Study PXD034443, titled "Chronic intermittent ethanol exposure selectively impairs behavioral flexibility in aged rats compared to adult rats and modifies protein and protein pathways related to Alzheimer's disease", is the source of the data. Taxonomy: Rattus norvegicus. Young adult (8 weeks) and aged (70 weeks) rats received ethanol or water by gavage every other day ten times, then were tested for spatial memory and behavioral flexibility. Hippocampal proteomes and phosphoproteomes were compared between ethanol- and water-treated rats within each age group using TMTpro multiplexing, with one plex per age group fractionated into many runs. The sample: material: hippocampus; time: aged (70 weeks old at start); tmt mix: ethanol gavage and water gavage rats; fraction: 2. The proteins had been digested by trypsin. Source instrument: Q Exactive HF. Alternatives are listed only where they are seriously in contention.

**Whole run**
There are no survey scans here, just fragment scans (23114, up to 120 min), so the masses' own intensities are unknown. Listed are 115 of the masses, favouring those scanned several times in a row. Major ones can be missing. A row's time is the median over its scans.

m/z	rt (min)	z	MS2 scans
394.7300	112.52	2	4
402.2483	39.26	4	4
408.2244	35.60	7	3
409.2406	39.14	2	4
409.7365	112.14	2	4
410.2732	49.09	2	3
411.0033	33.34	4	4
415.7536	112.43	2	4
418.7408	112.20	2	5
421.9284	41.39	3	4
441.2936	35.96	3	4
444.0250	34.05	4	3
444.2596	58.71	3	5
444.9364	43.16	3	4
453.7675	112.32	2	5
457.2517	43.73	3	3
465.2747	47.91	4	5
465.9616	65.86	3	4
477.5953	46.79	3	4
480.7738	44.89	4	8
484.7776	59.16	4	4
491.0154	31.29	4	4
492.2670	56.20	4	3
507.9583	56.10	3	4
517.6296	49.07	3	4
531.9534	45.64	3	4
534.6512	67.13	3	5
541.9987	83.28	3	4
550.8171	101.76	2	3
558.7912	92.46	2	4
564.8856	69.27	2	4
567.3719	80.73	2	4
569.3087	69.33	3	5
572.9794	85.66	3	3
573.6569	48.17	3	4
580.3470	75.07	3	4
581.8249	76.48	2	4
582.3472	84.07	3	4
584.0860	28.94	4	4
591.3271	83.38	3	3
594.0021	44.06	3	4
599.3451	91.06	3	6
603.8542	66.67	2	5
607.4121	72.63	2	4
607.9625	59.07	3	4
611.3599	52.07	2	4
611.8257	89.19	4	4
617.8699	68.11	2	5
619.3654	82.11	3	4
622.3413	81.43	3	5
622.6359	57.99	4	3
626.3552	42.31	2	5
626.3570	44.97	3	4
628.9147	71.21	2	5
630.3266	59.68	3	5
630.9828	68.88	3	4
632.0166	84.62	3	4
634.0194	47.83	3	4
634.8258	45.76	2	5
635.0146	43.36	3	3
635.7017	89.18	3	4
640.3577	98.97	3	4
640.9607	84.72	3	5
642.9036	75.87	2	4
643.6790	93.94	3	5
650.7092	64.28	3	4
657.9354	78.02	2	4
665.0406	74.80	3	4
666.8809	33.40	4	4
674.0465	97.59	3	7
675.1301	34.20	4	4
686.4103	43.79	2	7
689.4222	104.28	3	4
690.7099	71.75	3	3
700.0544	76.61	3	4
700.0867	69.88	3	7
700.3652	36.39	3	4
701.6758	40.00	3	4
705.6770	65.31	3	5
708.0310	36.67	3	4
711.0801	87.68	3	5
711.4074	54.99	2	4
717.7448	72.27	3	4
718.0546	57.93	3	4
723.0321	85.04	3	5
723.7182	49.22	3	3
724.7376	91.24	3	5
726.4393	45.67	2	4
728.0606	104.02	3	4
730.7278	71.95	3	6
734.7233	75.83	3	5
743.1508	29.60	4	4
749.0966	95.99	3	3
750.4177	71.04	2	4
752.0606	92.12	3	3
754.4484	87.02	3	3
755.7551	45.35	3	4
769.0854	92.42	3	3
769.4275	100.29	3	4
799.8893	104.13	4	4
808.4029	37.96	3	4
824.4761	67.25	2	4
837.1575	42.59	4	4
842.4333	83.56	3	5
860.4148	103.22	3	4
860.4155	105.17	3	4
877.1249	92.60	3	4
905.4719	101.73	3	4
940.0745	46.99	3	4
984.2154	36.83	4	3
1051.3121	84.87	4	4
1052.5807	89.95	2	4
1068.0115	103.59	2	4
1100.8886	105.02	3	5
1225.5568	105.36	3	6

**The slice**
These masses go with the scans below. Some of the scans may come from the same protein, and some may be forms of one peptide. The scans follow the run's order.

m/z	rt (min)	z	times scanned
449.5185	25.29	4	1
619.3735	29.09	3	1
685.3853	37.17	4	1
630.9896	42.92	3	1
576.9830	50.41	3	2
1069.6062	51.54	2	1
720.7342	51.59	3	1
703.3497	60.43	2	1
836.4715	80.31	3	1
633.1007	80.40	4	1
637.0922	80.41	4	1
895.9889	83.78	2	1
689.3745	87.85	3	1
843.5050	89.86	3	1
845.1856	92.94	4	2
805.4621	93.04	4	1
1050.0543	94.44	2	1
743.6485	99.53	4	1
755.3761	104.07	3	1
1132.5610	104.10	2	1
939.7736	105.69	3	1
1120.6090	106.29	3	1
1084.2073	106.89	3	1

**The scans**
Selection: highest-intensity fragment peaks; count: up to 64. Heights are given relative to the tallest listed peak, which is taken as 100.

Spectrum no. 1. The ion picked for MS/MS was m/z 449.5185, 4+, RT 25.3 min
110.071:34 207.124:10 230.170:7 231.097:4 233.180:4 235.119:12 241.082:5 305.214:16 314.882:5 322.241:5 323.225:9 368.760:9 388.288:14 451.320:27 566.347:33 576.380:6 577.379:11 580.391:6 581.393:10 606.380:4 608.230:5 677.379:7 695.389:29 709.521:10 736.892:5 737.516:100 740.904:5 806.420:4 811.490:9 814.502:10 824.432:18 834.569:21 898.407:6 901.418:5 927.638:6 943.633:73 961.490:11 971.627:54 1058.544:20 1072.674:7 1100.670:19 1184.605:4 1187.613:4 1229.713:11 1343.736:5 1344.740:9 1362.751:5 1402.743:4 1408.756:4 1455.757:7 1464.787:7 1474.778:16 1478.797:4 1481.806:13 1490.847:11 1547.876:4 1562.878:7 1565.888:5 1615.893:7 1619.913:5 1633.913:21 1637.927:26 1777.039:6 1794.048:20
Peak labels: 451.320 y1 | 566.347 y2 | 695.389 y3 | 824.432 y4 | 961.490 y5 | 1058.544 y6 | 737.516 b1 | 834.569 b2 | 971.627 b3 | 1100.670 b4 | 1229.713 b5 | 1344.740 b6 | 677.379 y3-H2O | 806.420 y4-H2O | 709.521 a1 | 943.633 a3 | 1072.674 a4 | 207.124 int PH-CO | 235.119 int PH | 608.230 int PHEED | 110.071 Imm-H | 305.214 tag ion
Possible identities:
1. [TMTpro]-K[TMTpro]PHEEDK[TMTpro] (99%)
From: Intersectin-1 (Itsn1, Q9WVE9)

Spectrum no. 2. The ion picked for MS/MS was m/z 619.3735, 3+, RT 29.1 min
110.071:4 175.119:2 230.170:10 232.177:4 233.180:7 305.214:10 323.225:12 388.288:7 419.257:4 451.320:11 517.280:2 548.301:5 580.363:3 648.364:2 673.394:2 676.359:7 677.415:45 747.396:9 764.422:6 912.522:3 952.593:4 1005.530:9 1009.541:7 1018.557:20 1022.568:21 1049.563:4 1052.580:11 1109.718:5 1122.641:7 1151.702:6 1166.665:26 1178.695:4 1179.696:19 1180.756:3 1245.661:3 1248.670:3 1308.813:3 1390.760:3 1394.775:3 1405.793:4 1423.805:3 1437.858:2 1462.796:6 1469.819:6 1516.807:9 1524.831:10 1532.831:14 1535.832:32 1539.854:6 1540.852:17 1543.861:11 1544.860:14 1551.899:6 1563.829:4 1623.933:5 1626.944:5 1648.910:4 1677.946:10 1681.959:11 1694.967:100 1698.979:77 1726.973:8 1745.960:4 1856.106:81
Peak labels: 451.320 y1 | 580.363 y2 | 677.415 y3 | 1109.718 y4 | 1180.756 y5 | 1308.813 y6 | 1437.858 y7 | 419.257 b1 | 548.301 b2 | 676.359 b3 | 747.396 b4 | 1179.696 b5 | 1405.793 b7 | 648.364 a3 | 1151.702 a5 | 1856.106 precursor | 305.214 tag ion
Possible identities:
1. [TMTpro]-NEQAK[TMTpro]PEK[TMTpro] (99%)
From: RING-type E3 ubiquitin transferase (Pja1, A0A8I6AEG5)

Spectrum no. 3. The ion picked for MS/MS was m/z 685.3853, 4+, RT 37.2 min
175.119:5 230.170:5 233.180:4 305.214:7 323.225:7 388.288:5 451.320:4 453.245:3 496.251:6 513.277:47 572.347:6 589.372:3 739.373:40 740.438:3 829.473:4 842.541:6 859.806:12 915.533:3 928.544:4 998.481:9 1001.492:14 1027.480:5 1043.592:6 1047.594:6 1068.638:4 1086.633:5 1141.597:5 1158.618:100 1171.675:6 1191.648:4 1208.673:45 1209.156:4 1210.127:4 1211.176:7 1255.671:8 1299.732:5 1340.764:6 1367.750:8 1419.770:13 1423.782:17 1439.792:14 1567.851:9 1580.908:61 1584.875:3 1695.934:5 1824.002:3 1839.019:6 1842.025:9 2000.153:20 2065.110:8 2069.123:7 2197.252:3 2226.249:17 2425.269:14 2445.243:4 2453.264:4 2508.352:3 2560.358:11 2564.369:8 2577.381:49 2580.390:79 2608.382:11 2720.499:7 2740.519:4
Peak labels: 175.119 y1 | 513.277 y5 | 739.373 y7 | 1171.675 y8 | 1299.732 y9 | 1580.908 y12 | 1695.934 y13 | 1824.002 y14 | 589.372 b2 | 915.533 b6 | 1043.592 b7 | 1158.618 b8 | 1255.671 b9 | 1439.792 b11 | 1567.851 b12 | 2000.153 b13 | 2226.249 b15 | 496.251 y5-NH3 | 572.347 b2-NH3 | 740.438 b4-NH3 | 1141.597 b8-NH3 | 842.541 int PLAQK[TMTpro] | 305.214 tag ion
Possible identities:
1. [TMTpro]-RQPAASQDPLAQK[TMTpro]PEPPGSR (99%)
From: Phosphodiesterase (Pde2a, A0ABK0LZC4)

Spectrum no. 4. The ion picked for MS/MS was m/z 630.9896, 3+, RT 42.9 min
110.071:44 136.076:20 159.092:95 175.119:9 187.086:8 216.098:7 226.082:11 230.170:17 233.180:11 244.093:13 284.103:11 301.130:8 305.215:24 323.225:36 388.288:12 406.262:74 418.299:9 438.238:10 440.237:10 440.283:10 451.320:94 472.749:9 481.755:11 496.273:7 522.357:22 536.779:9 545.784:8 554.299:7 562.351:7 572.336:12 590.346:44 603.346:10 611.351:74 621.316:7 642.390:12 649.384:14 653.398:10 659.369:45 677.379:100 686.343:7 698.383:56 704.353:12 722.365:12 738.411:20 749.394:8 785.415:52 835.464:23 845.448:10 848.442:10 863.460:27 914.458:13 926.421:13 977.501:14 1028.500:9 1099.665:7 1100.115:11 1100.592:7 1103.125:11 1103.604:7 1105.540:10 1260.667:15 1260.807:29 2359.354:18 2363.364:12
Peak labels: 451.320 y1 | 611.351 y2 | 698.383 y3 | 785.415 y4 | 914.458 y5 | 1028.500 y6 | 406.262 b1 | 590.346 b3 | 677.379 b4 | 863.460 b5 | 977.501 b6 | 572.336 b3-H2O | 659.369 b4-H2O | 845.448 b5-H2O | 562.351 a3 | 649.384 a4 | 835.464 a5 | 216.098 int NE-CO | 226.082 int NE-H2O | 244.093 int NE | 301.130 int WN | 159.092 Imm-W | 305.215 tag ion
Possible identities:
1. [TMTpro]-TPSSWNESSC[Carbamidomethyl]K[TMTpro] (99%)
From: Trinucleotide repeat containing adaptor 6B (Tnrc6b, A0A0G2K6R0)

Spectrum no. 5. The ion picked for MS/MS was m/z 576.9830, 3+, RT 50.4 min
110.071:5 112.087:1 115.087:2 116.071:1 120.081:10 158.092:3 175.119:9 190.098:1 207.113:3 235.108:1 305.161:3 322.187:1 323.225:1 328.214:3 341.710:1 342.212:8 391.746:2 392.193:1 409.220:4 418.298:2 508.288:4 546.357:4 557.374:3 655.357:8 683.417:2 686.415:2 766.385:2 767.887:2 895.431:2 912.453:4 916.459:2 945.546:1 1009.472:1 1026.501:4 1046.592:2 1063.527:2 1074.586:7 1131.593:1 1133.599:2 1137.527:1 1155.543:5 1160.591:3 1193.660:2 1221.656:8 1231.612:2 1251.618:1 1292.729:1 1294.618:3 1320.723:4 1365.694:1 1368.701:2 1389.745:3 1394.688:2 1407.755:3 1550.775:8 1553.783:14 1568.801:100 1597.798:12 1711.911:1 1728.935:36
Peak labels: 175.119 y1 | 322.187 y2 | 409.220 y3 | 508.288 y4 | 655.357 y5 | 912.453 y7 | 1026.501 y8 | 1155.543 y9 | 418.298 b1 | 945.546 b5 | 1074.586 b6 | 1221.656 b7 | 1320.723 b8 | 1407.755 b9 | 158.092 y1-NH3 | 305.161 y2-NH3 | 392.193 y3-NH3 | 766.385 y6-H2O | 895.431 y7-NH3 | 1009.472 y8-NH3 | 1137.527 y9-H2O | 1294.618 y10-NH3 | 557.374 b2-NH3 | 686.415 b3-NH3 | 1389.745 b9-H2O | 1046.592 a6 | 1193.660 a7 | 1292.729 a8 | 1728.935 precursor | 112.087 Imm-R-NH3 | 120.081 Imm-F
Possible identities:
1. [TMTpro]-LRENQEFVSFR (99%)
From: Glioblastoma amplified sequence (Nipsnap2, Q5RK08)

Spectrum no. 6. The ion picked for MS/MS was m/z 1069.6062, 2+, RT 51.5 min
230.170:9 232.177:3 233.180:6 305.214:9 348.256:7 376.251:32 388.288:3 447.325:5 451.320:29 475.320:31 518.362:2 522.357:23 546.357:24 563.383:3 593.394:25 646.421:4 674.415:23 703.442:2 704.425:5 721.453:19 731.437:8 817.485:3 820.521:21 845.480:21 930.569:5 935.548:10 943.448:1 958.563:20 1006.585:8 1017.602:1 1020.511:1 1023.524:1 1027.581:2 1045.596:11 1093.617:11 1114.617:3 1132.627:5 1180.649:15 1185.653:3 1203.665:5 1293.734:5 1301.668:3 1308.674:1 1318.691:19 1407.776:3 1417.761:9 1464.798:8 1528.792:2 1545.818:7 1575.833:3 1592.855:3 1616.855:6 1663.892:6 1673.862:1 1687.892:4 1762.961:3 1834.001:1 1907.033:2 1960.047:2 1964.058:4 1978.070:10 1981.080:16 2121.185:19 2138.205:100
Peak labels: 451.320 y1 | 522.357 y2 | 593.394 y3 | 721.453 y4 | 820.521 y5 | 935.548 y6 | 1006.585 y7 | 1093.617 y8 | 1180.649 y9 | 1293.734 y10 | 1407.776 y11 | 1464.798 y12 | 1592.855 y13 | 1663.892 y14 | 1762.961 y15 | 376.251 b1 | 475.320 b2 | 546.357 b3 | 674.415 b4 | 731.437 b5 | 845.480 b6 | 958.563 b7 | 1045.596 b8 | 1132.627 b9 | 1203.665 b10 | 1318.691 b11 | 1417.761 b12 | 1545.818 b13 | 1616.855 b14 | 1687.892 b15 | 703.442 y4-H2O | 704.425 y4-NH3 | 1575.833 y13-NH3 | 1027.581 b8-H2O | 1114.617 b9-H2O | 1185.653 b10-H2O | 1301.668 b11-NH3 | 1528.792 b13-NH3 | 348.256 a1 | 447.325 a2 | 518.362 a3 | 646.421 a4 | 817.485 a6 | 930.569 a7 | 1017.602 a8 | 2138.205 precursor | 305.214 tag ion
Possible identities:
1. [TMTpro]-AVAQGNLSSADVQAAK[TMTpro] (99%)
From: Cytochrome b-c1 complex subunit 2, mitochondrial (Uqcrc2, P32551)

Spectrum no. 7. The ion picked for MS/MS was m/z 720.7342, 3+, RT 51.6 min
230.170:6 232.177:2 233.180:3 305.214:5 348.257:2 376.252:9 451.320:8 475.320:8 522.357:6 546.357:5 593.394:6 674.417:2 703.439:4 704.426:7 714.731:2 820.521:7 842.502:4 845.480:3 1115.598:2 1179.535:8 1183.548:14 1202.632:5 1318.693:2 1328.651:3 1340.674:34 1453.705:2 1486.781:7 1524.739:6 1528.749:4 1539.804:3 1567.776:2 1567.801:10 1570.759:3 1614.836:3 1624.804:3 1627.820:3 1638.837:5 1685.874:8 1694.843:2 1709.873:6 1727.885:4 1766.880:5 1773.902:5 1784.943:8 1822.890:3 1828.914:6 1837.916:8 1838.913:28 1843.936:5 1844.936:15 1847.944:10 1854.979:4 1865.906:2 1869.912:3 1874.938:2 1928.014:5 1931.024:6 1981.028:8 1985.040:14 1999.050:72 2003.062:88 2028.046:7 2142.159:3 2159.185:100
Compared with scan 6, this peptide measures about 21.98 Da heavier. Recurring here: scan 6's b2, b3, b4, b6, y1, y2, y3 and y5. Shifted by that mass: scan 6's b11 to 1340.674, b13 to 1567.801, b14 to 1638.837, b15 to 1709.873, y8 to 1115.598.
Peak labels: 451.320 y1 | 522.357 y2 | 593.394 y3 | 820.521 y5 | 1115.598 y8 | 1202.632 y9 | 1486.781 y12 | 1614.836 y13 | 1685.874 y14 | 1784.943 y15 | 376.252 b1 | 475.320 b2 | 546.357 b3 | 674.417 b4 | 845.480 b6 | 1340.674 b11 | 1567.801 b13 | 1638.837 b14 | 1709.873 b15 | 703.439 y4-H2O | 704.426 y4-NH3 | 348.257 a1 | 1539.804 a13 | 714.731 precursor-H2O+++ | 305.214 tag ion
Possible identities:
1. [TMTpro]-AVAQGNLSSADVQAAK[TMTpro] with a sodium ion in place of a proton (+21.982 Da); the site is not settled (90%)
From: Cytochrome b-c1 complex subunit 2, mitochondrial (Uqcrc2, P32551)

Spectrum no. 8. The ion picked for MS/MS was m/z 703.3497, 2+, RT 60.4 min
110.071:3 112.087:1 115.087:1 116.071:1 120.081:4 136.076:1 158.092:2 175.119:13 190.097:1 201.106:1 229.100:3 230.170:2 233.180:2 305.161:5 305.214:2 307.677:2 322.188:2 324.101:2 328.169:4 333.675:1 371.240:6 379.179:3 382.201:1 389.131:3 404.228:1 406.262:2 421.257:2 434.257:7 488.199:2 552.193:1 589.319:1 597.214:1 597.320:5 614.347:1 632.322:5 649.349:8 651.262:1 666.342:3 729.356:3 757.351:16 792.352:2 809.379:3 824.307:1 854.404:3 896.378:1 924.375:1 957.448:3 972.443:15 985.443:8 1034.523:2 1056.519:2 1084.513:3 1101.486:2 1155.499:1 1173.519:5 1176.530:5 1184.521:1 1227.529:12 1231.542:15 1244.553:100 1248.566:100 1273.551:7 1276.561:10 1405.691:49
Peak labels: 175.119 y1 | 322.188 y2 | 421.257 y3 | 649.349 y5 | 809.379 y6 | 972.443 y7 | 434.257 b1 | 597.320 b2 | 757.351 b3 | 854.404 b4 | 985.443 b5 | 1084.513 b6 | 158.092 y1-NH3 | 305.161 y2-NH3 | 404.228 y3-NH3 | 632.322 y5-NH3 | 792.352 y6-NH3 | 406.262 a1 | 729.356 a3 | 957.448 a5 | 1056.519 a6 | 1405.691 precursor | 328.169 int PMV | 389.131 int C[Carbamidomethyl]PM | 488.199 int C[Carbamidomethyl]PMV | 552.193 int YC[Carbamidomethyl]PM | 112.087 Imm-R-NH3 | 120.081 Imm-F | 136.076 Imm-Y | 305.214 tag ion
Possible identities:
1. [TMTpro]-EYC[Carbamidomethyl]PMVFR (99%)
From: Phosphatidylinositol 5-phosphate 4-kinase type-2 beta (Pip4k2b, O88377) (or a close relative)

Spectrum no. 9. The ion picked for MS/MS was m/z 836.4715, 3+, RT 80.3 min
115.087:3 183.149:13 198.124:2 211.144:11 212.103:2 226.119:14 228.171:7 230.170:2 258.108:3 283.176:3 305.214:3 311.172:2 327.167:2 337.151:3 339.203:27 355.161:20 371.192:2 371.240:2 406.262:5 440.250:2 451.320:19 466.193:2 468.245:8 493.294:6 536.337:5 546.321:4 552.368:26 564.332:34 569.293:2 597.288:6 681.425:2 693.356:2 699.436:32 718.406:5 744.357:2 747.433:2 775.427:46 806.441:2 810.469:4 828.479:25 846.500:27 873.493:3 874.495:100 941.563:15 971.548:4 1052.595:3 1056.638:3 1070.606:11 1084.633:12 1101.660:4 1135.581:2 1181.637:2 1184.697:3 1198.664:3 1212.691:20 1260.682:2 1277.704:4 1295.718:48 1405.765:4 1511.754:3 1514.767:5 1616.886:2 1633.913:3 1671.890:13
Peak labels: 451.320 y1 | 552.368 y2 | 699.436 y3 | 828.479 y4 | 941.563 y5 | 1070.606 y6 | 1198.664 y7 | 1295.718 y8 | 1633.913 y11 | 406.262 b1 | 493.294 b2 | 564.332 b3 | 718.406 b5 | 775.427 b6 | 874.495 b7 | 971.548 b8 | 1084.633 b9 | 1212.691 b10 | 681.425 y3-H2O | 810.469 y4-H2O | 1052.595 y6-H2O | 1181.637 y7-NH3 | 1277.704 y8-H2O | 1405.765 y9-H2O | 1616.886 y11-NH3 | 546.321 b3-H2O | 536.337 a3 | 747.433 a6 | 846.500 a7 | 1056.638 a9 | 1184.697 a10 | 183.149 int PL-CO | 198.124 int QP-CO | 211.144 int PL | 212.103 int PGG | 226.119 int QP | 258.108 int QE | 311.172 int PGGV | 337.151 int PQE-H2O | 339.203 int PLQ | 355.161 int PQE | 371.192 int QEL | 468.245 int PQEL | 597.288 int PQELE | 693.356 int PLQPQE | 744.357 int PQELEF | 305.214 tag ion
Possible identities:
1. [TMTpro]-TSAPGGVPLQPQELEFTK[TMTpro] (99%)
From: Cytochrome b-c1 complex subunit 2, mitochondrial (Uqcrc2, P32551)

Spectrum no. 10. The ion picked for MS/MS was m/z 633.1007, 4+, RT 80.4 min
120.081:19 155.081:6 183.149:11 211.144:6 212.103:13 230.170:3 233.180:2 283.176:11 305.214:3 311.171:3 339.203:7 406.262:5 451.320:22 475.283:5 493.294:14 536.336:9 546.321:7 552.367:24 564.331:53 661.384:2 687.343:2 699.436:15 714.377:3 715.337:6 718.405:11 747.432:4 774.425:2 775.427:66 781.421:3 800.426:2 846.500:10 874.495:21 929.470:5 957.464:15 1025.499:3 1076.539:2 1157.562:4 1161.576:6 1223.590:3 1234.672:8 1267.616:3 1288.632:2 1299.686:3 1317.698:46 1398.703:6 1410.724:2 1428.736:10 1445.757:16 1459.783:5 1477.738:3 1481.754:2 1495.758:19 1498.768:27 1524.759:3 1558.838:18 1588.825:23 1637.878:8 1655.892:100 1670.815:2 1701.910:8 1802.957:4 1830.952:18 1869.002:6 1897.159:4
Relative to scan 9, the neutral mass is about 21.98 Da heavier. Shared peaks include scan 9's b2, b3, b5, b6, b7, y1, y2 and y3. Moved by the same mass: scan 9's y8 to 1317.698, y11 to 1655.892.
Peak labels: 451.320 y1 | 552.367 y2 | 699.436 y3 | 1317.698 y8 | 1445.757 y9 | 1558.838 y10 | 1655.892 y11 | 1869.002 y14 | 406.262 b1 | 493.294 b2 | 564.331 b3 | 661.384 b4 | 718.405 b5 | 775.427 b6 | 874.495 b7 | 1588.825 b13 | 1701.910 b14 | 1830.952 b15 | 1299.686 y8-H2O | 1428.736 y9-NH3 | 714.377 y9-H2O++ | 1637.878 y11-H2O | 475.283 b2-H2O | 546.321 b3-H2O | 536.336 a3 | 747.432 a6 | 846.500 a7 | 1802.957 a15 | 155.081 int PG | 183.149 int PL-CO | 211.144 int PL | 212.103 int PGG | 311.171 int PGGV | 339.203 int PLQ | 715.337 int PLQPQE[Cation:Na] | 120.081 Imm-F | 305.214 tag ion
Possible identities:
1. [TMTpro]-TSAPGGVPLQPQELEFTK[TMTpro] + a sodium ion in place of a proton (+21.982 Da) (site open) (90%)
From: Cytochrome b-c1 complex subunit 2, mitochondrial (Uqcrc2, P32551)

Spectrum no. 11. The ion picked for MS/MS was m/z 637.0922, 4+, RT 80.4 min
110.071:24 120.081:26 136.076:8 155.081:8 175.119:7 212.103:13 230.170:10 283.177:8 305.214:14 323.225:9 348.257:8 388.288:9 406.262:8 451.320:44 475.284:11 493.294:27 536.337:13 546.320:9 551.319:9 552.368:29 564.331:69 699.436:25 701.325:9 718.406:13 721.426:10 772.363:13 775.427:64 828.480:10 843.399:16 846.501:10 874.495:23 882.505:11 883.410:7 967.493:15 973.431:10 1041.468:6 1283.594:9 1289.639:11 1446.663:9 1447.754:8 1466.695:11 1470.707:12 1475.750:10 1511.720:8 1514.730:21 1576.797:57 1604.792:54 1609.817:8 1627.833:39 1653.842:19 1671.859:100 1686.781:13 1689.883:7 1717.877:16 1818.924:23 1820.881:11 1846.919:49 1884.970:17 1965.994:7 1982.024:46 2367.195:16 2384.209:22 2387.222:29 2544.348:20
Compared with scan 9, the neutral mass is about 37.95 Da heavier. The peaks in common include scan 9's b3, b5, b6, b7, y1, y2, y3 and y4. Moved by the same mass: scan 9's y11 to 1671.859.
Peak labels: 451.320 y1 | 552.368 y2 | 699.436 y3 | 828.480 y4 | 1671.859 y11 | 1884.970 y14 | 1982.024 y15 | 406.262 b1 | 493.294 b2 | 564.331 b3 | 718.406 b5 | 775.427 b6 | 874.495 b7 | 1604.792 b13 | 1717.877 b14 | 1846.919 b15 | 1653.842 y11-H2O | 475.284 b2-H2O | 546.320 b3-H2O | 536.337 a3 | 846.501 a7 | 1576.797 a13 | 1689.883 a14 | 1818.924 a15 | 155.081 int PG | 212.103 int PGG | 120.081 Imm-F | 305.214 tag ion
Possible identities:
1. [TMTpro]-TSAPGGVPLQPQELEFTK[TMTpro], carrying a calcium ion in place of two protons (+37.947 Da) at an undetermined site (90%)
From: Cytochrome b-c1 complex subunit 2, mitochondrial (Uqcrc2, P32551)

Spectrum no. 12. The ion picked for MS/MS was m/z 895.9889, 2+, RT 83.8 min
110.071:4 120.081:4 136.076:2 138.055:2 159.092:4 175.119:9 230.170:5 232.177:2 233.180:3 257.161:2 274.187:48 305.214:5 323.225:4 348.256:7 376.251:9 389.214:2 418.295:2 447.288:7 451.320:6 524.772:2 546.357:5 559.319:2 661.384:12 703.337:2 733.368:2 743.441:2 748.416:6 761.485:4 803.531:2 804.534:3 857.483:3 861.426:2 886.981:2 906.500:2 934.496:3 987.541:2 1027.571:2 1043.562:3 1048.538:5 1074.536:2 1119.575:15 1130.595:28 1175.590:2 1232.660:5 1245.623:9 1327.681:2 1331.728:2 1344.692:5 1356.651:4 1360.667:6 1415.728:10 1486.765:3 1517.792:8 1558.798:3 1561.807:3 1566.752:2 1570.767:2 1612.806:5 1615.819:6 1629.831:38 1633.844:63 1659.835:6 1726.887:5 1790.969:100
Peak labels: 175.119 y1 | 274.187 y2 | 389.214 y3 | 559.319 y5 | 743.441 y7 | 857.483 y8 | 1043.562 y9 | 1130.595 y10 | 1245.623 y11 | 1344.692 y12 | 1415.728 y13 | 376.251 b1 | 447.288 b2 | 546.357 b3 | 661.384 b4 | 748.416 b5 | 934.496 b6 | 1048.538 b7 | 1119.575 b8 | 1232.660 b9 | 1331.728 b10 | 1517.792 b12 | 257.161 y2-NH3 | 348.256 a1 | 906.500 a6 | 886.981 precursor-H2O++ | 1790.969 precursor | 159.092 Imm-W | 305.214 tag ion
Possible identities:
1. [TMTpro]-AAVDSWNAIVADVR (99%)
From: RING-type E3 ubiquitin transferase (Dzip3, D4A1V8)

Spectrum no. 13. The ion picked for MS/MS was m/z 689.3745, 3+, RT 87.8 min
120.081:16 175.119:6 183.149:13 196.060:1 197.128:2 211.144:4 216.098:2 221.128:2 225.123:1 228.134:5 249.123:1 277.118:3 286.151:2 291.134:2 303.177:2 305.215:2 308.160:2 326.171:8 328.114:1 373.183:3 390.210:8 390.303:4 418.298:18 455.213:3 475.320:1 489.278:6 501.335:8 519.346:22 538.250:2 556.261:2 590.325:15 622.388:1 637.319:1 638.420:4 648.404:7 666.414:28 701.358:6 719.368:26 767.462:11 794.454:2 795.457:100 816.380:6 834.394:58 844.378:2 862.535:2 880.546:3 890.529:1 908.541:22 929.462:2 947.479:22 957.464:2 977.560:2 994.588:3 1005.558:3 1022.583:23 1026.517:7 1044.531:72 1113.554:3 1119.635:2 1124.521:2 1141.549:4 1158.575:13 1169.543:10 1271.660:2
Peak labels: 175.119 y1 | 303.177 y2 | 390.210 y3 | 489.278 y4 | 590.325 y5 | 719.368 y6 | 834.394 y7 | 947.479 y8 | 1044.531 y9 | 1158.575 y10 | 1271.660 y11 | 418.298 b1 | 519.346 b2 | 666.414 b3 | 795.457 b4 | 908.541 b5 | 1022.583 b6 | 1119.635 b7 | 286.151 y2-NH3 | 373.183 y3-NH3 | 701.358 y6-H2O | 816.380 y7-H2O | 929.462 y8-H2O | 1026.517 y9-H2O | 1141.549 y10-NH3 | 501.335 b2-H2O | 648.404 b3-H2O | 890.529 b5-H2O | 1005.558 b6-NH3 | 390.303 a1 | 638.420 a3 | 767.462 a4 | 880.546 a5 | 994.588 a6 | 183.149 int PL-CO | 211.144 int PL | 216.098 int SQ | 221.128 int TF-CO | 228.134 int IN | 249.123 int TF | 277.118 int FE | 326.171 int PLD | 455.213 int PLDE | 556.261 int PLDET | 120.081 Imm-F | 305.215 tag ion
Possible identities:
1. [TMTpro]-ITFEINPLDETVSQR (99%)
From: Vacuolar protein sorting 13 homolog A (Vps13a, A0A8I5ZVN0)

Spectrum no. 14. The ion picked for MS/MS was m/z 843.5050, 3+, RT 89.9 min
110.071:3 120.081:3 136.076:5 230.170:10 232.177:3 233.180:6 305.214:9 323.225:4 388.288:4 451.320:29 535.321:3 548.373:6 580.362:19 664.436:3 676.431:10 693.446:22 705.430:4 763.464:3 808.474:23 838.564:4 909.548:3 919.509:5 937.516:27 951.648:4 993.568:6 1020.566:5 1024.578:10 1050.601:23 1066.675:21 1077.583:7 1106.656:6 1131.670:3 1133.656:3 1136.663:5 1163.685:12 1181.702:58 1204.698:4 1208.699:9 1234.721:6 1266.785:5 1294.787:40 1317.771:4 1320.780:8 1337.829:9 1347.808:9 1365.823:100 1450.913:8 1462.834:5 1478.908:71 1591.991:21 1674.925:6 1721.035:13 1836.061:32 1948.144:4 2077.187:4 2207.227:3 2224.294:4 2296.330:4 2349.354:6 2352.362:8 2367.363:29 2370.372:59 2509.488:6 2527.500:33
Peak labels: 451.320 y1 | 580.362 y2 | 693.446 y3 | 808.474 y4 | 937.516 y5 | 1050.601 y6 | 1163.685 y7 | 1234.721 y8 | 1347.808 y9 | 1462.834 y10 | 838.564 b2 | 951.648 b3 | 1066.675 b4 | 1181.702 b5 | 1294.787 b6 | 1365.823 b7 | 1478.908 b8 | 1591.991 b9 | 1721.035 b10 | 1836.061 b11 | 919.509 y5-H2O | 1266.785 a6 | 1337.829 a7 | 1450.913 a8 | 305.214 tag ion
Possible identities:
1. [TMTpro]-TK[TMTpro]LDDLALLEDLEK[TMTpro] (99%)
From: Serine/threonine-protein kinase PRP4 homolog (Prp4k, Q5RKH1)

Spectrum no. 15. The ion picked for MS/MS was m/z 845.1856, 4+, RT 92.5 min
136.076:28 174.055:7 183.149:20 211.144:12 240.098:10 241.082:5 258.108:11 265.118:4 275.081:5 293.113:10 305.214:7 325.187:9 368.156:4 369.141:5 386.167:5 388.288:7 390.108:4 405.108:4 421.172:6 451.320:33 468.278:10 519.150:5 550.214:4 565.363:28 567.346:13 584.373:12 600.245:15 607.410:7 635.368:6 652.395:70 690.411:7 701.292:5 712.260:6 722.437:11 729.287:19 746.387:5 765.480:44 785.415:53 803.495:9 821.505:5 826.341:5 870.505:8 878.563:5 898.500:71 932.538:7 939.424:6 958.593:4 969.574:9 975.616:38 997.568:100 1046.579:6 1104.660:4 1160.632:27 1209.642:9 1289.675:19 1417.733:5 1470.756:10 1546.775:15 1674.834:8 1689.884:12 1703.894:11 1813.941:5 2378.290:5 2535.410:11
Peak labels: 451.320 y1 | 565.363 y2 | 652.395 y3 | 765.480 y4 | 878.563 y5 | 975.616 y6 | 1104.660 y7 | 1703.894 y12 | 468.278 b1 | 567.346 b2 | 785.415 b3 | 898.500 b4 | 997.568 b5 | 1160.632 b6 | 1289.675 b7 | 1417.733 b8 | 1546.775 b9 | 1674.834 b10 | 635.368 y3-NH3 | 958.593 y6-NH3 | 1813.941 y13-H2O | 870.505 a4 | 969.574 a5 | 183.149 int PL-CO | 211.144 int PL | 240.098 int EQ-H2O | 258.108 int EQ | 265.118 int YE-CO | 275.081 int NC[Carbamidomethyl] | 293.113 int YE | 325.187 int PLN | 368.156 int QEQ-H2O | 386.167 int QEQ | 390.108 int NC[Carbamidomethyl]D | 405.108 int C[Carbamidomethyl]DE | 421.172 int YEQ | 519.150 int NC[Carbamidomethyl]DE | 550.214 int YEQE | 600.245 int PLNC[Carbamidomethyl]D | 729.287 int PLNC[Carbamidomethyl]DE | 136.076 Imm-Y | 305.214 tag ion
Possible identities:
1. [TMTpro]-YVW[Dioxidation]LVYEQEQPLNC[Carbamidomethyl]DEPILSNK[TMTpro] (90%)
From: Phosphatidylethanolamine-binding protein 1 (Pebp1, P31044)

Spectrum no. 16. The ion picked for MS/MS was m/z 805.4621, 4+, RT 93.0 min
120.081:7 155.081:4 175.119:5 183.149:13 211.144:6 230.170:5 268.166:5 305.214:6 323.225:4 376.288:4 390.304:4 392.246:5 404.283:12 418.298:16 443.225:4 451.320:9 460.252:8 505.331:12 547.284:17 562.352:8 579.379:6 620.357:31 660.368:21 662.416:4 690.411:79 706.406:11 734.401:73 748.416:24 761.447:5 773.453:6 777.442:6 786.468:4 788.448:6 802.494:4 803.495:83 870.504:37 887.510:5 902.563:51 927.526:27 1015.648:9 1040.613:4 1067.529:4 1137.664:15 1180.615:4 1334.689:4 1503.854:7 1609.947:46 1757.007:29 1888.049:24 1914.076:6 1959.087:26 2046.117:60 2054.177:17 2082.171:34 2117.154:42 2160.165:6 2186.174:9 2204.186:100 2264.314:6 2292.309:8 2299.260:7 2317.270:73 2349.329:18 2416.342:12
Peak labels: 175.119 y1 | 460.252 y4 | 547.284 y5 | 660.368 y6 | 773.453 y7 | 870.504 y8 | 927.526 y9 | 1040.613 y10 | 1137.664 y11 | 1503.854 y15 | 1757.007 y17 | 1888.049 y18 | 1959.087 y19 | 2046.117 y20 | 2117.154 y21 | 2204.186 y22 | 2317.270 y23 | 2416.342 y24 | 392.246 b1 | 505.331 b2 | 562.352 b3 | 690.411 b4 | 803.495 b5 | 902.563 b6 | 1015.648 b7 | 1914.076 b16 | 2082.171 b18 | 2292.309 b20 | 2349.329 b21 | 443.225 y4-NH3 | 2186.174 y22-H2O | 2299.260 y23-H2O | 786.468 b5-NH3 | 662.416 a4 | 2054.177 a18 | 2264.314 a20 | 155.081 int GP | 183.149 int PL-CO | 211.144 int PL | 268.166 int PLG | 305.214 tag ion
Possible identities:
1. [TMTpro]-SLGQLVISASAMPRPTPAPLGPILSPTSR (99%)
From: Phosphatidylinositol 4,5-bisphosphate 5-phosphatase A (Inpp5j, Q9JMC1)

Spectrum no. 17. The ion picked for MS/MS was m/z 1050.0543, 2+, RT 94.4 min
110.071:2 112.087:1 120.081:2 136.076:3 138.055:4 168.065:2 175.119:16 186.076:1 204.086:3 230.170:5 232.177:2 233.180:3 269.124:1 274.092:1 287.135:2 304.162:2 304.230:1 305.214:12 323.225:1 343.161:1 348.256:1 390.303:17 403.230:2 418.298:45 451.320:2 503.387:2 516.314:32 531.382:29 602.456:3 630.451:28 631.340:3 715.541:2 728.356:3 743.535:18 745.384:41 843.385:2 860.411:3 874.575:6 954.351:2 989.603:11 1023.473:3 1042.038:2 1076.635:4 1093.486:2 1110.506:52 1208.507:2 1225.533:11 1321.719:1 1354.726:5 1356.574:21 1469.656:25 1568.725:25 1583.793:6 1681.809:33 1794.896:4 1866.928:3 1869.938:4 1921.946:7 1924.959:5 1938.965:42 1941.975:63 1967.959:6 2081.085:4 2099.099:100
Peak labels: 175.119 y1 | 304.162 y2 | 403.230 y3 | 516.314 y4 | 631.340 y5 | 745.384 y6 | 860.411 y7 | 1023.473 y8 | 1110.506 y9 | 1225.533 y10 | 1356.574 y11 | 1469.656 y12 | 1568.725 y13 | 1681.809 y14 | 418.298 b1 | 531.382 b2 | 630.451 b3 | 743.535 b4 | 874.575 b5 | 989.603 b6 | 1076.635 b7 | 1354.726 b9 | 1583.793 b11 | 287.135 y2-NH3 | 728.356 y6-NH3 | 843.385 y7-NH3 | 1093.486 y9-NH3 | 1208.507 y10-NH3 | 390.303 a1 | 503.387 a2 | 602.456 a3 | 715.541 a4 | 2099.099 precursor | 343.161 int NDL | 112.087 Imm-R-NH3 | 136.076 Imm-Y | 305.214 tag ion
Possible identities:
1. [TMTpro]-IIVIMDSYDNDLVER (99%)
From: Long-chain-fatty-acid--CoA ligase 1 (Acsl1, P18163)

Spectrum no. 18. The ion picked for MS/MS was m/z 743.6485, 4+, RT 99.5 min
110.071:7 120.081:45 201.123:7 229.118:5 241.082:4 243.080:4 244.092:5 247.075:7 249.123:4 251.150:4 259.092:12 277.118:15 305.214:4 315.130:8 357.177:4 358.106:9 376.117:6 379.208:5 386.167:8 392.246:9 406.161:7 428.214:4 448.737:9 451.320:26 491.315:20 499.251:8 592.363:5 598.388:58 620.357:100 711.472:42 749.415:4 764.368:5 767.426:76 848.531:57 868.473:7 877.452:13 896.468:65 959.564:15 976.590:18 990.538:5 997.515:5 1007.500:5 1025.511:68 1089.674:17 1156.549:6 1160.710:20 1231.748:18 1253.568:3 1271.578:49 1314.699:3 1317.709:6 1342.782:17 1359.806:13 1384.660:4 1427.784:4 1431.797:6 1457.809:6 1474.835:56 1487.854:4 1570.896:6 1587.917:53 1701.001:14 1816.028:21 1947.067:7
Peak labels: 451.320 y1 | 598.388 y2 | 711.472 y3 | 848.531 y4 | 976.590 y5 | 1089.674 y6 | 1160.710 y7 | 1231.748 y8 | 1359.806 y9 | 1474.835 y10 | 1587.917 y11 | 1701.001 y12 | 1816.028 y13 | 1947.067 y14 | 392.246 b1 | 491.315 b2 | 620.357 b3 | 767.426 b4 | 896.468 b5 | 1025.511 b6 | 1156.549 b7 | 1271.578 b8 | 1384.660 b9 | 959.564 y5-NH3 | 1342.782 y9-NH3 | 1457.809 y10-NH3 | 1570.896 y11-NH3 | 749.415 b4-H2O | 1007.500 b6-H2O | 1253.568 b8-H2O | 592.363 a3 | 868.473 a5 | 997.515 a6 | 201.123 int VE-CO | 229.118 int VE | 241.082 int EE-H2O | 244.092 int DQ | 247.075 int MD | 249.123 int EF-CO | 251.150 int HL | 259.092 int EE | 277.118 int EF | 315.130 int DQA | 357.177 int LDQ | 358.106 int EMD-H2O | 376.117 int EMD | 379.208 int LQH | 386.167 int DQAA | 406.161 int EFE | 428.214 int LDQA | 110.071 Imm-H | 120.081 Imm-F | 305.214 tag ion
Possible identities:
1. [TMTpro]-SVEFEEMDILDQAALQHLFK[TMTpro] (99%)
From: UDP-glucose 4-epimerase (Gale, P18645)

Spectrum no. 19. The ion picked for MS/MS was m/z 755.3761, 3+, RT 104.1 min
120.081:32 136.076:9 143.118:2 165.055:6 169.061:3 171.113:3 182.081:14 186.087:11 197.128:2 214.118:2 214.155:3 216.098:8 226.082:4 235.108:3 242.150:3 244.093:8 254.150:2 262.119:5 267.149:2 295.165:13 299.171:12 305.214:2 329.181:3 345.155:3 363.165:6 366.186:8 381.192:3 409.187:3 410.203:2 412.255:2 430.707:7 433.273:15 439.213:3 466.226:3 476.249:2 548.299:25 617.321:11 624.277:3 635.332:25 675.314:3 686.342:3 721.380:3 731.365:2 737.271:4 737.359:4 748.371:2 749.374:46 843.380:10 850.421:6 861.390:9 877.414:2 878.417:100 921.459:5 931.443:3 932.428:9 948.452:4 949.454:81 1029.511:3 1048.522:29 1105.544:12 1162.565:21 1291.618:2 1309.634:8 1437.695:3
Peak labels: 182.081 y1 | 295.165 y2 | 433.273 b1 | 548.299 b2 | 635.332 b3 | 749.374 b4 | 878.417 b5 | 949.454 b6 | 1048.522 b7 | 1105.544 b8 | 1162.565 b9 | 1309.634 b10 | 617.321 b3-H2O | 731.365 b4-H2O | 861.390 b5-NH3 | 931.443 b6-H2O | 932.428 b6-NH3 | 1291.618 b10-H2O | 721.380 a4 | 850.421 a5 | 921.459 a6 | 143.118 int AV-CO | 171.113 int AV | 186.087 int GQ | 214.118 int VGG | 214.155 int QI-CO | 216.098 int SQ | 226.082 int NE-H2O | 235.108 int FS | 242.150 int QI | 244.093 int NE | 262.119 int GGF | 299.171 int QIG | 329.181 int SQI | 345.155 int FSQ-H2O | 363.165 int FSQ | 409.187 int GGFF | 412.255 int IGQL | 476.249 int FSQI | 120.081 Imm-F | 136.076 Imm-Y | 305.214 tag ion
Possible identities:
1. [TMTpro]-QDSNEAVGGFFSQIGQLY (99%)
From: Glioblastoma amplified sequence (Nipsnap2, Q5RK08)

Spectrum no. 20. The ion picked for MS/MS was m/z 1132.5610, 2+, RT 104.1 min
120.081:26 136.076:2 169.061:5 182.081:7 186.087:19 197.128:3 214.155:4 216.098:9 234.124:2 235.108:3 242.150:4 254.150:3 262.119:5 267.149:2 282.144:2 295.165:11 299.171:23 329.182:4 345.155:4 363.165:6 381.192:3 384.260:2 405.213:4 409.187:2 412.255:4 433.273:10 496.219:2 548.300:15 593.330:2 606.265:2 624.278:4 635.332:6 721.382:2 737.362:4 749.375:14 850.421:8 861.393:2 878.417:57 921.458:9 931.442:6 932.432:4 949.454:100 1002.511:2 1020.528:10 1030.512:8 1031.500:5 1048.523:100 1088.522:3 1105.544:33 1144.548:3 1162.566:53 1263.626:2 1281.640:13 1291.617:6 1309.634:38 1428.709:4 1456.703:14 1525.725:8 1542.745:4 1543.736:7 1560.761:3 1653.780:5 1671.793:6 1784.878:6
Same neutral mass as scan 19, in a different charge state and at about the same time. The peaks in common include scan 19's b5, b6, b7, b8, b9, b10, y1 and y2.
Peak labels: 182.081 y1 | 295.165 y2 | 593.330 y5 | 721.382 y6 | 433.273 b1 | 548.300 b2 | 635.332 b3 | 749.375 b4 | 878.417 b5 | 949.454 b6 | 1048.523 b7 | 1105.544 b8 | 1162.566 b9 | 1309.634 b10 | 1456.703 b11 | 1543.736 b12 | 1671.793 b13 | 1784.878 b14 | 405.213 y3-H2O | 861.393 b5-NH3 | 931.442 b6-H2O | 932.432 b6-NH3 | 1030.512 b7-H2O | 1031.500 b7-NH3 | 1088.522 b8-NH3 | 1144.548 b9-H2O | 1291.617 b10-H2O | 1525.725 b12-H2O | 1653.780 b13-H2O | 850.421 a5 | 921.458 a6 | 1020.528 a7 | 1281.640 a10 | 1428.709 a11 | 186.087 int GQ | 214.155 int QI-CO | 216.098 int SQ | 235.108 int FS | 242.150 int QI | 262.119 int GGF | 299.171 int QIG | 329.182 int SQI | 345.155 int FSQ-H2O | 363.165 int FSQ | 409.187 int GGFF | 412.255 int IGQL | 120.081 Imm-F | 136.076 Imm-Y
Possible identities:
1. [TMTpro]-QDSNEAVGGFFSQIGQLY (99%)
From: Glioblastoma amplified sequence (Nipsnap2, Q5RK08)

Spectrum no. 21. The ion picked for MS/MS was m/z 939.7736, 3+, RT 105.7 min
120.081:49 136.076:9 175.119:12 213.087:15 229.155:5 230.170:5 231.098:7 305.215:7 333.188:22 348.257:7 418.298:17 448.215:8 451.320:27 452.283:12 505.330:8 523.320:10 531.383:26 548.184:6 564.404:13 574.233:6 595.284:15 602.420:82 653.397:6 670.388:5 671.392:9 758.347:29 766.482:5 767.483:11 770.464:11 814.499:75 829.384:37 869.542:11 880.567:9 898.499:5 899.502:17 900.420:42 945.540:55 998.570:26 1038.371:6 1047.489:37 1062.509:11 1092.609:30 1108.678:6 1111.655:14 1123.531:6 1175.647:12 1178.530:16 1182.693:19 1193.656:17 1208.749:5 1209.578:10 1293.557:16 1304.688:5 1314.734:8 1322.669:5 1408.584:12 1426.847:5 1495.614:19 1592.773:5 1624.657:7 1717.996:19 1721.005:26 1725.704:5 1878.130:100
Peak labels: 175.119 y1 | 333.188 y3 | 448.215 y4 | 595.284 y5 | 758.347 y6 | 829.384 y7 | 900.420 y8 | 1047.489 y9 | 1178.530 y10 | 1293.557 y11 | 1408.584 y12 | 1495.614 y13 | 1624.657 y14 | 1725.704 y15 | 418.298 b1 | 531.383 b2 | 602.420 b3 | 814.499 b5 | 945.540 b6 | 1092.609 b7 | 1193.656 b8 | 1175.647 b8-H2O | 1304.688 b9-H2O | 213.087 int PD | 231.098 int TE | 120.081 Imm-F | 136.076 Imm-Y | 305.215 tag ion
Possible identities:
1. [TMTpro]-LLAPDMFTESDDMFAAYFDSAR (99%)
From: Serine/threonine-protein kinase PRP4 homolog (Prp4k, Q5RKH1)

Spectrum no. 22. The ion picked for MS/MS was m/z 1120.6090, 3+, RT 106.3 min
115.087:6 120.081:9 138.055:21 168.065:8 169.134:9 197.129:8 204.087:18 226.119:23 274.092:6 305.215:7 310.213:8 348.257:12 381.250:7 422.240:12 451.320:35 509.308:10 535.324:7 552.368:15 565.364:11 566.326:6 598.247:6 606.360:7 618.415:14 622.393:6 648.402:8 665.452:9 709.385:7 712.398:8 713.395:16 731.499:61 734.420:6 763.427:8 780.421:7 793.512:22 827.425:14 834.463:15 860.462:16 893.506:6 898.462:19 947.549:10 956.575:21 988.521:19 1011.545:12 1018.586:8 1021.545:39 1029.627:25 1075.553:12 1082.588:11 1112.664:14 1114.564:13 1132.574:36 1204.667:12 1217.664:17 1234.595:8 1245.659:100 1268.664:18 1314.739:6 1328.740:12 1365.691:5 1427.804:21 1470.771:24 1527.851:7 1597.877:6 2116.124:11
Peak labels: 451.320 y1 | 565.364 y2 | 712.398 y3 | 827.425 y4 | 898.462 y5 | 1011.545 y6 | 1082.588 y7 | 1268.664 y8 | 566.326 b2 | 713.395 b3 | 860.462 b4 | 988.521 b5 | 1075.553 b6 | 1132.574 b7 | 1245.659 b8 | 1470.771 b10 | 648.402 y3-CH4SO | 763.427 y4-CH4SO | 834.463 y5-CH4SO | 947.549 y6-CH4SO | 1018.586 y7-CH4SO | 1204.667 y8-CH4SO | 1114.564 b7-H2O | 1217.664 a8 | 310.213 int PVL | 381.250 int PVLA | 422.240 int PQPV | 509.308 int PVLAQ | 535.324 int PQPVL | 606.360 int PQPVLA | 622.393 int PVLAQI | 120.081 Imm-F | 305.215 tag ion
Possible identities:
1. [TMTpro]-NFFFQSGLPQPVLAQIWALADM[Oxidation]NK[TMTpro] (99%)
From: Intersectin-1 (Itsn1, Q9WVE9)

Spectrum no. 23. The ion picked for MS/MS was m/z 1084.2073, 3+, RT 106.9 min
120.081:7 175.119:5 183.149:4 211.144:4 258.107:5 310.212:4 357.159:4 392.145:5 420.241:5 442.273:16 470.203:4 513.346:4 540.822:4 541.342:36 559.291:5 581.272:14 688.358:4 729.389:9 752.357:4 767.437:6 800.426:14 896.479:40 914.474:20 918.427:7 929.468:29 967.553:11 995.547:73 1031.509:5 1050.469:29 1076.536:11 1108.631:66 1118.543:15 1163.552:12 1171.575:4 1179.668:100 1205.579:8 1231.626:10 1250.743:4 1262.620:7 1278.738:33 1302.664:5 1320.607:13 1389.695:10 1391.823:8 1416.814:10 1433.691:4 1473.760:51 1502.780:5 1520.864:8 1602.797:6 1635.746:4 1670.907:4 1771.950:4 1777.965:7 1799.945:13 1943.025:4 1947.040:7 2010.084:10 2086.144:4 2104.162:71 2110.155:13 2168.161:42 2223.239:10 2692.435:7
Peak labels: 175.119 y1 | 918.427 y8 | 1031.509 y9 | 1118.543 y10 | 1231.626 y11 | 1302.664 y12 | 1389.695 y13 | 1502.780 y14 | 729.389 b4 | 800.426 b5 | 929.468 b6 | 1076.536 b7 | 1205.579 b8 | 1320.607 b9 | 1433.691 b10 | 1635.746 b12 | 120.081 Imm-F
Possible identities:
1. [TMTpro]-GFGYAEFEDLDSLLSALSLNEESLGNR (99%)
From: Eukaryotic translation initiation factor 4B (Eif4b, Q5RKG9)

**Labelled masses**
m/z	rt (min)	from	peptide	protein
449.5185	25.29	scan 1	[TMTpro]-K[TMTpro]PHEEDK[TMTpro]	Itsn1
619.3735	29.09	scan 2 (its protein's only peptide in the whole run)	[TMTpro]-NEQAK[TMTpro]PEK[TMTpro]	Pja1 (rests on one peptide)
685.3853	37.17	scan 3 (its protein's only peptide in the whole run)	[TMTpro]-RQPAASQDPLAQK[TMTpro]PEPPGSR	Pde2a (rests on one peptide)
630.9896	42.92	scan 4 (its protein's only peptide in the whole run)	[TMTpro]-TPSSWNESSC[Carbamidomethyl]K[TMTpro]	Tnrc6b (rests on one peptide)
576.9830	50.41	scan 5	[TMTpro]-LRENQEFVSFR	Nipsnap2
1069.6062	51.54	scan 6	[TMTpro]-AVAQGNLSSADVQAAK[TMTpro]	Uqcrc2
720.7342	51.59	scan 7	[TMTpro]-AVAQGNLSSADVQAAK[TMTpro] and a sodium ion in place of a proton (+21.982 Da), position not fixed by the fragments	Uqcrc2
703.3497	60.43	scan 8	[TMTpro]-EYC[Carbamidomethyl]PMVFR	Pip4k2b (or a close relative)
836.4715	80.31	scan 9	[TMTpro]-TSAPGGVPLQPQELEFTK[TMTpro]	Uqcrc2
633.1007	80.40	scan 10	[TMTpro]-TSAPGGVPLQPQELEFTK[TMTpro] and a sodium ion in place of a proton (+21.982 Da), position not fixed by the fragments	Uqcrc2
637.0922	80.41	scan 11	[TMTpro]-TSAPGGVPLQPQELEFTK[TMTpro], carrying a calcium ion in place of two protons (+37.947 Da) at an undetermined site	Uqcrc2
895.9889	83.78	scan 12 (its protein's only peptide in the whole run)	[TMTpro]-AAVDSWNAIVADVR	Dzip3 (rests on one peptide)
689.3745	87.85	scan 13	[TMTpro]-ITFEINPLDETVSQR	Vps13a
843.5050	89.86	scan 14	[TMTpro]-TK[TMTpro]LDDLALLEDLEK[TMTpro]	Prp4k
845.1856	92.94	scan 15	[TMTpro]-YVW[Dioxidation]LVYEQEQPLNC[Carbamidomethyl]DEPILSNK[TMTpro]	Pebp1
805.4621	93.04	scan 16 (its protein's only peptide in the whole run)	[TMTpro]-SLGQLVISASAMPRPTPAPLGPILSPTSR	Inpp5j (rests on one peptide)
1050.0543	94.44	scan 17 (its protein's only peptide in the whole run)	[TMTpro]-IIVIMDSYDNDLVER	Acsl1 (rests on one peptide)
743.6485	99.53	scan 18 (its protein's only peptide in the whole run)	[TMTpro]-SVEFEEMDILDQAALQHLFK[TMTpro]	Gale (rests on one peptide)
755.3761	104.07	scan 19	[TMTpro]-QDSNEAVGGFFSQIGQLY	Nipsnap2
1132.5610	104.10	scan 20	[TMTpro]-QDSNEAVGGFFSQIGQLY	Nipsnap2
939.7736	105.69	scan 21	[TMTpro]-LLAPDMFTESDDMFAAYFDSAR	Prp4k
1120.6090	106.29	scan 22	[TMTpro]-NFFFQSGLPQPVLAQIWALADM[Oxidation]NK[TMTpro]	Itsn1
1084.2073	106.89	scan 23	[TMTpro]-GFGYAEFEDLDSLLSALSLNEESLGNR	Eif4b

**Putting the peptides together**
- Scans 1 and 22: 2 peptides of Intersectin-1 (Itsn1, Q9WVE9). These scans cover residues 46-69 and 673-679 of its 1713 residues.
- Scans 5, 19 and 20: 2 peptides of Glioblastoma amplified sequence (Nipsnap2, Q5RK08). These scans cover residues 139-149 and 209-226 of its 281 residues.
- Scans 6, 7, 9, 10 and 11: 2 peptides of Cytochrome b-c1 complex subunit 2, mitochondrial (Uqcrc2, P32551). These scans cover residues 24-41 and 359-374 of its 452 residues.
- Scans 14 and 21: 2 peptides of Serine/threonine-protein kinase PRP4 homolog (Prp4k, Q5RKH1). These scans cover residues 99-112 and 627-648 of its 1007 residues.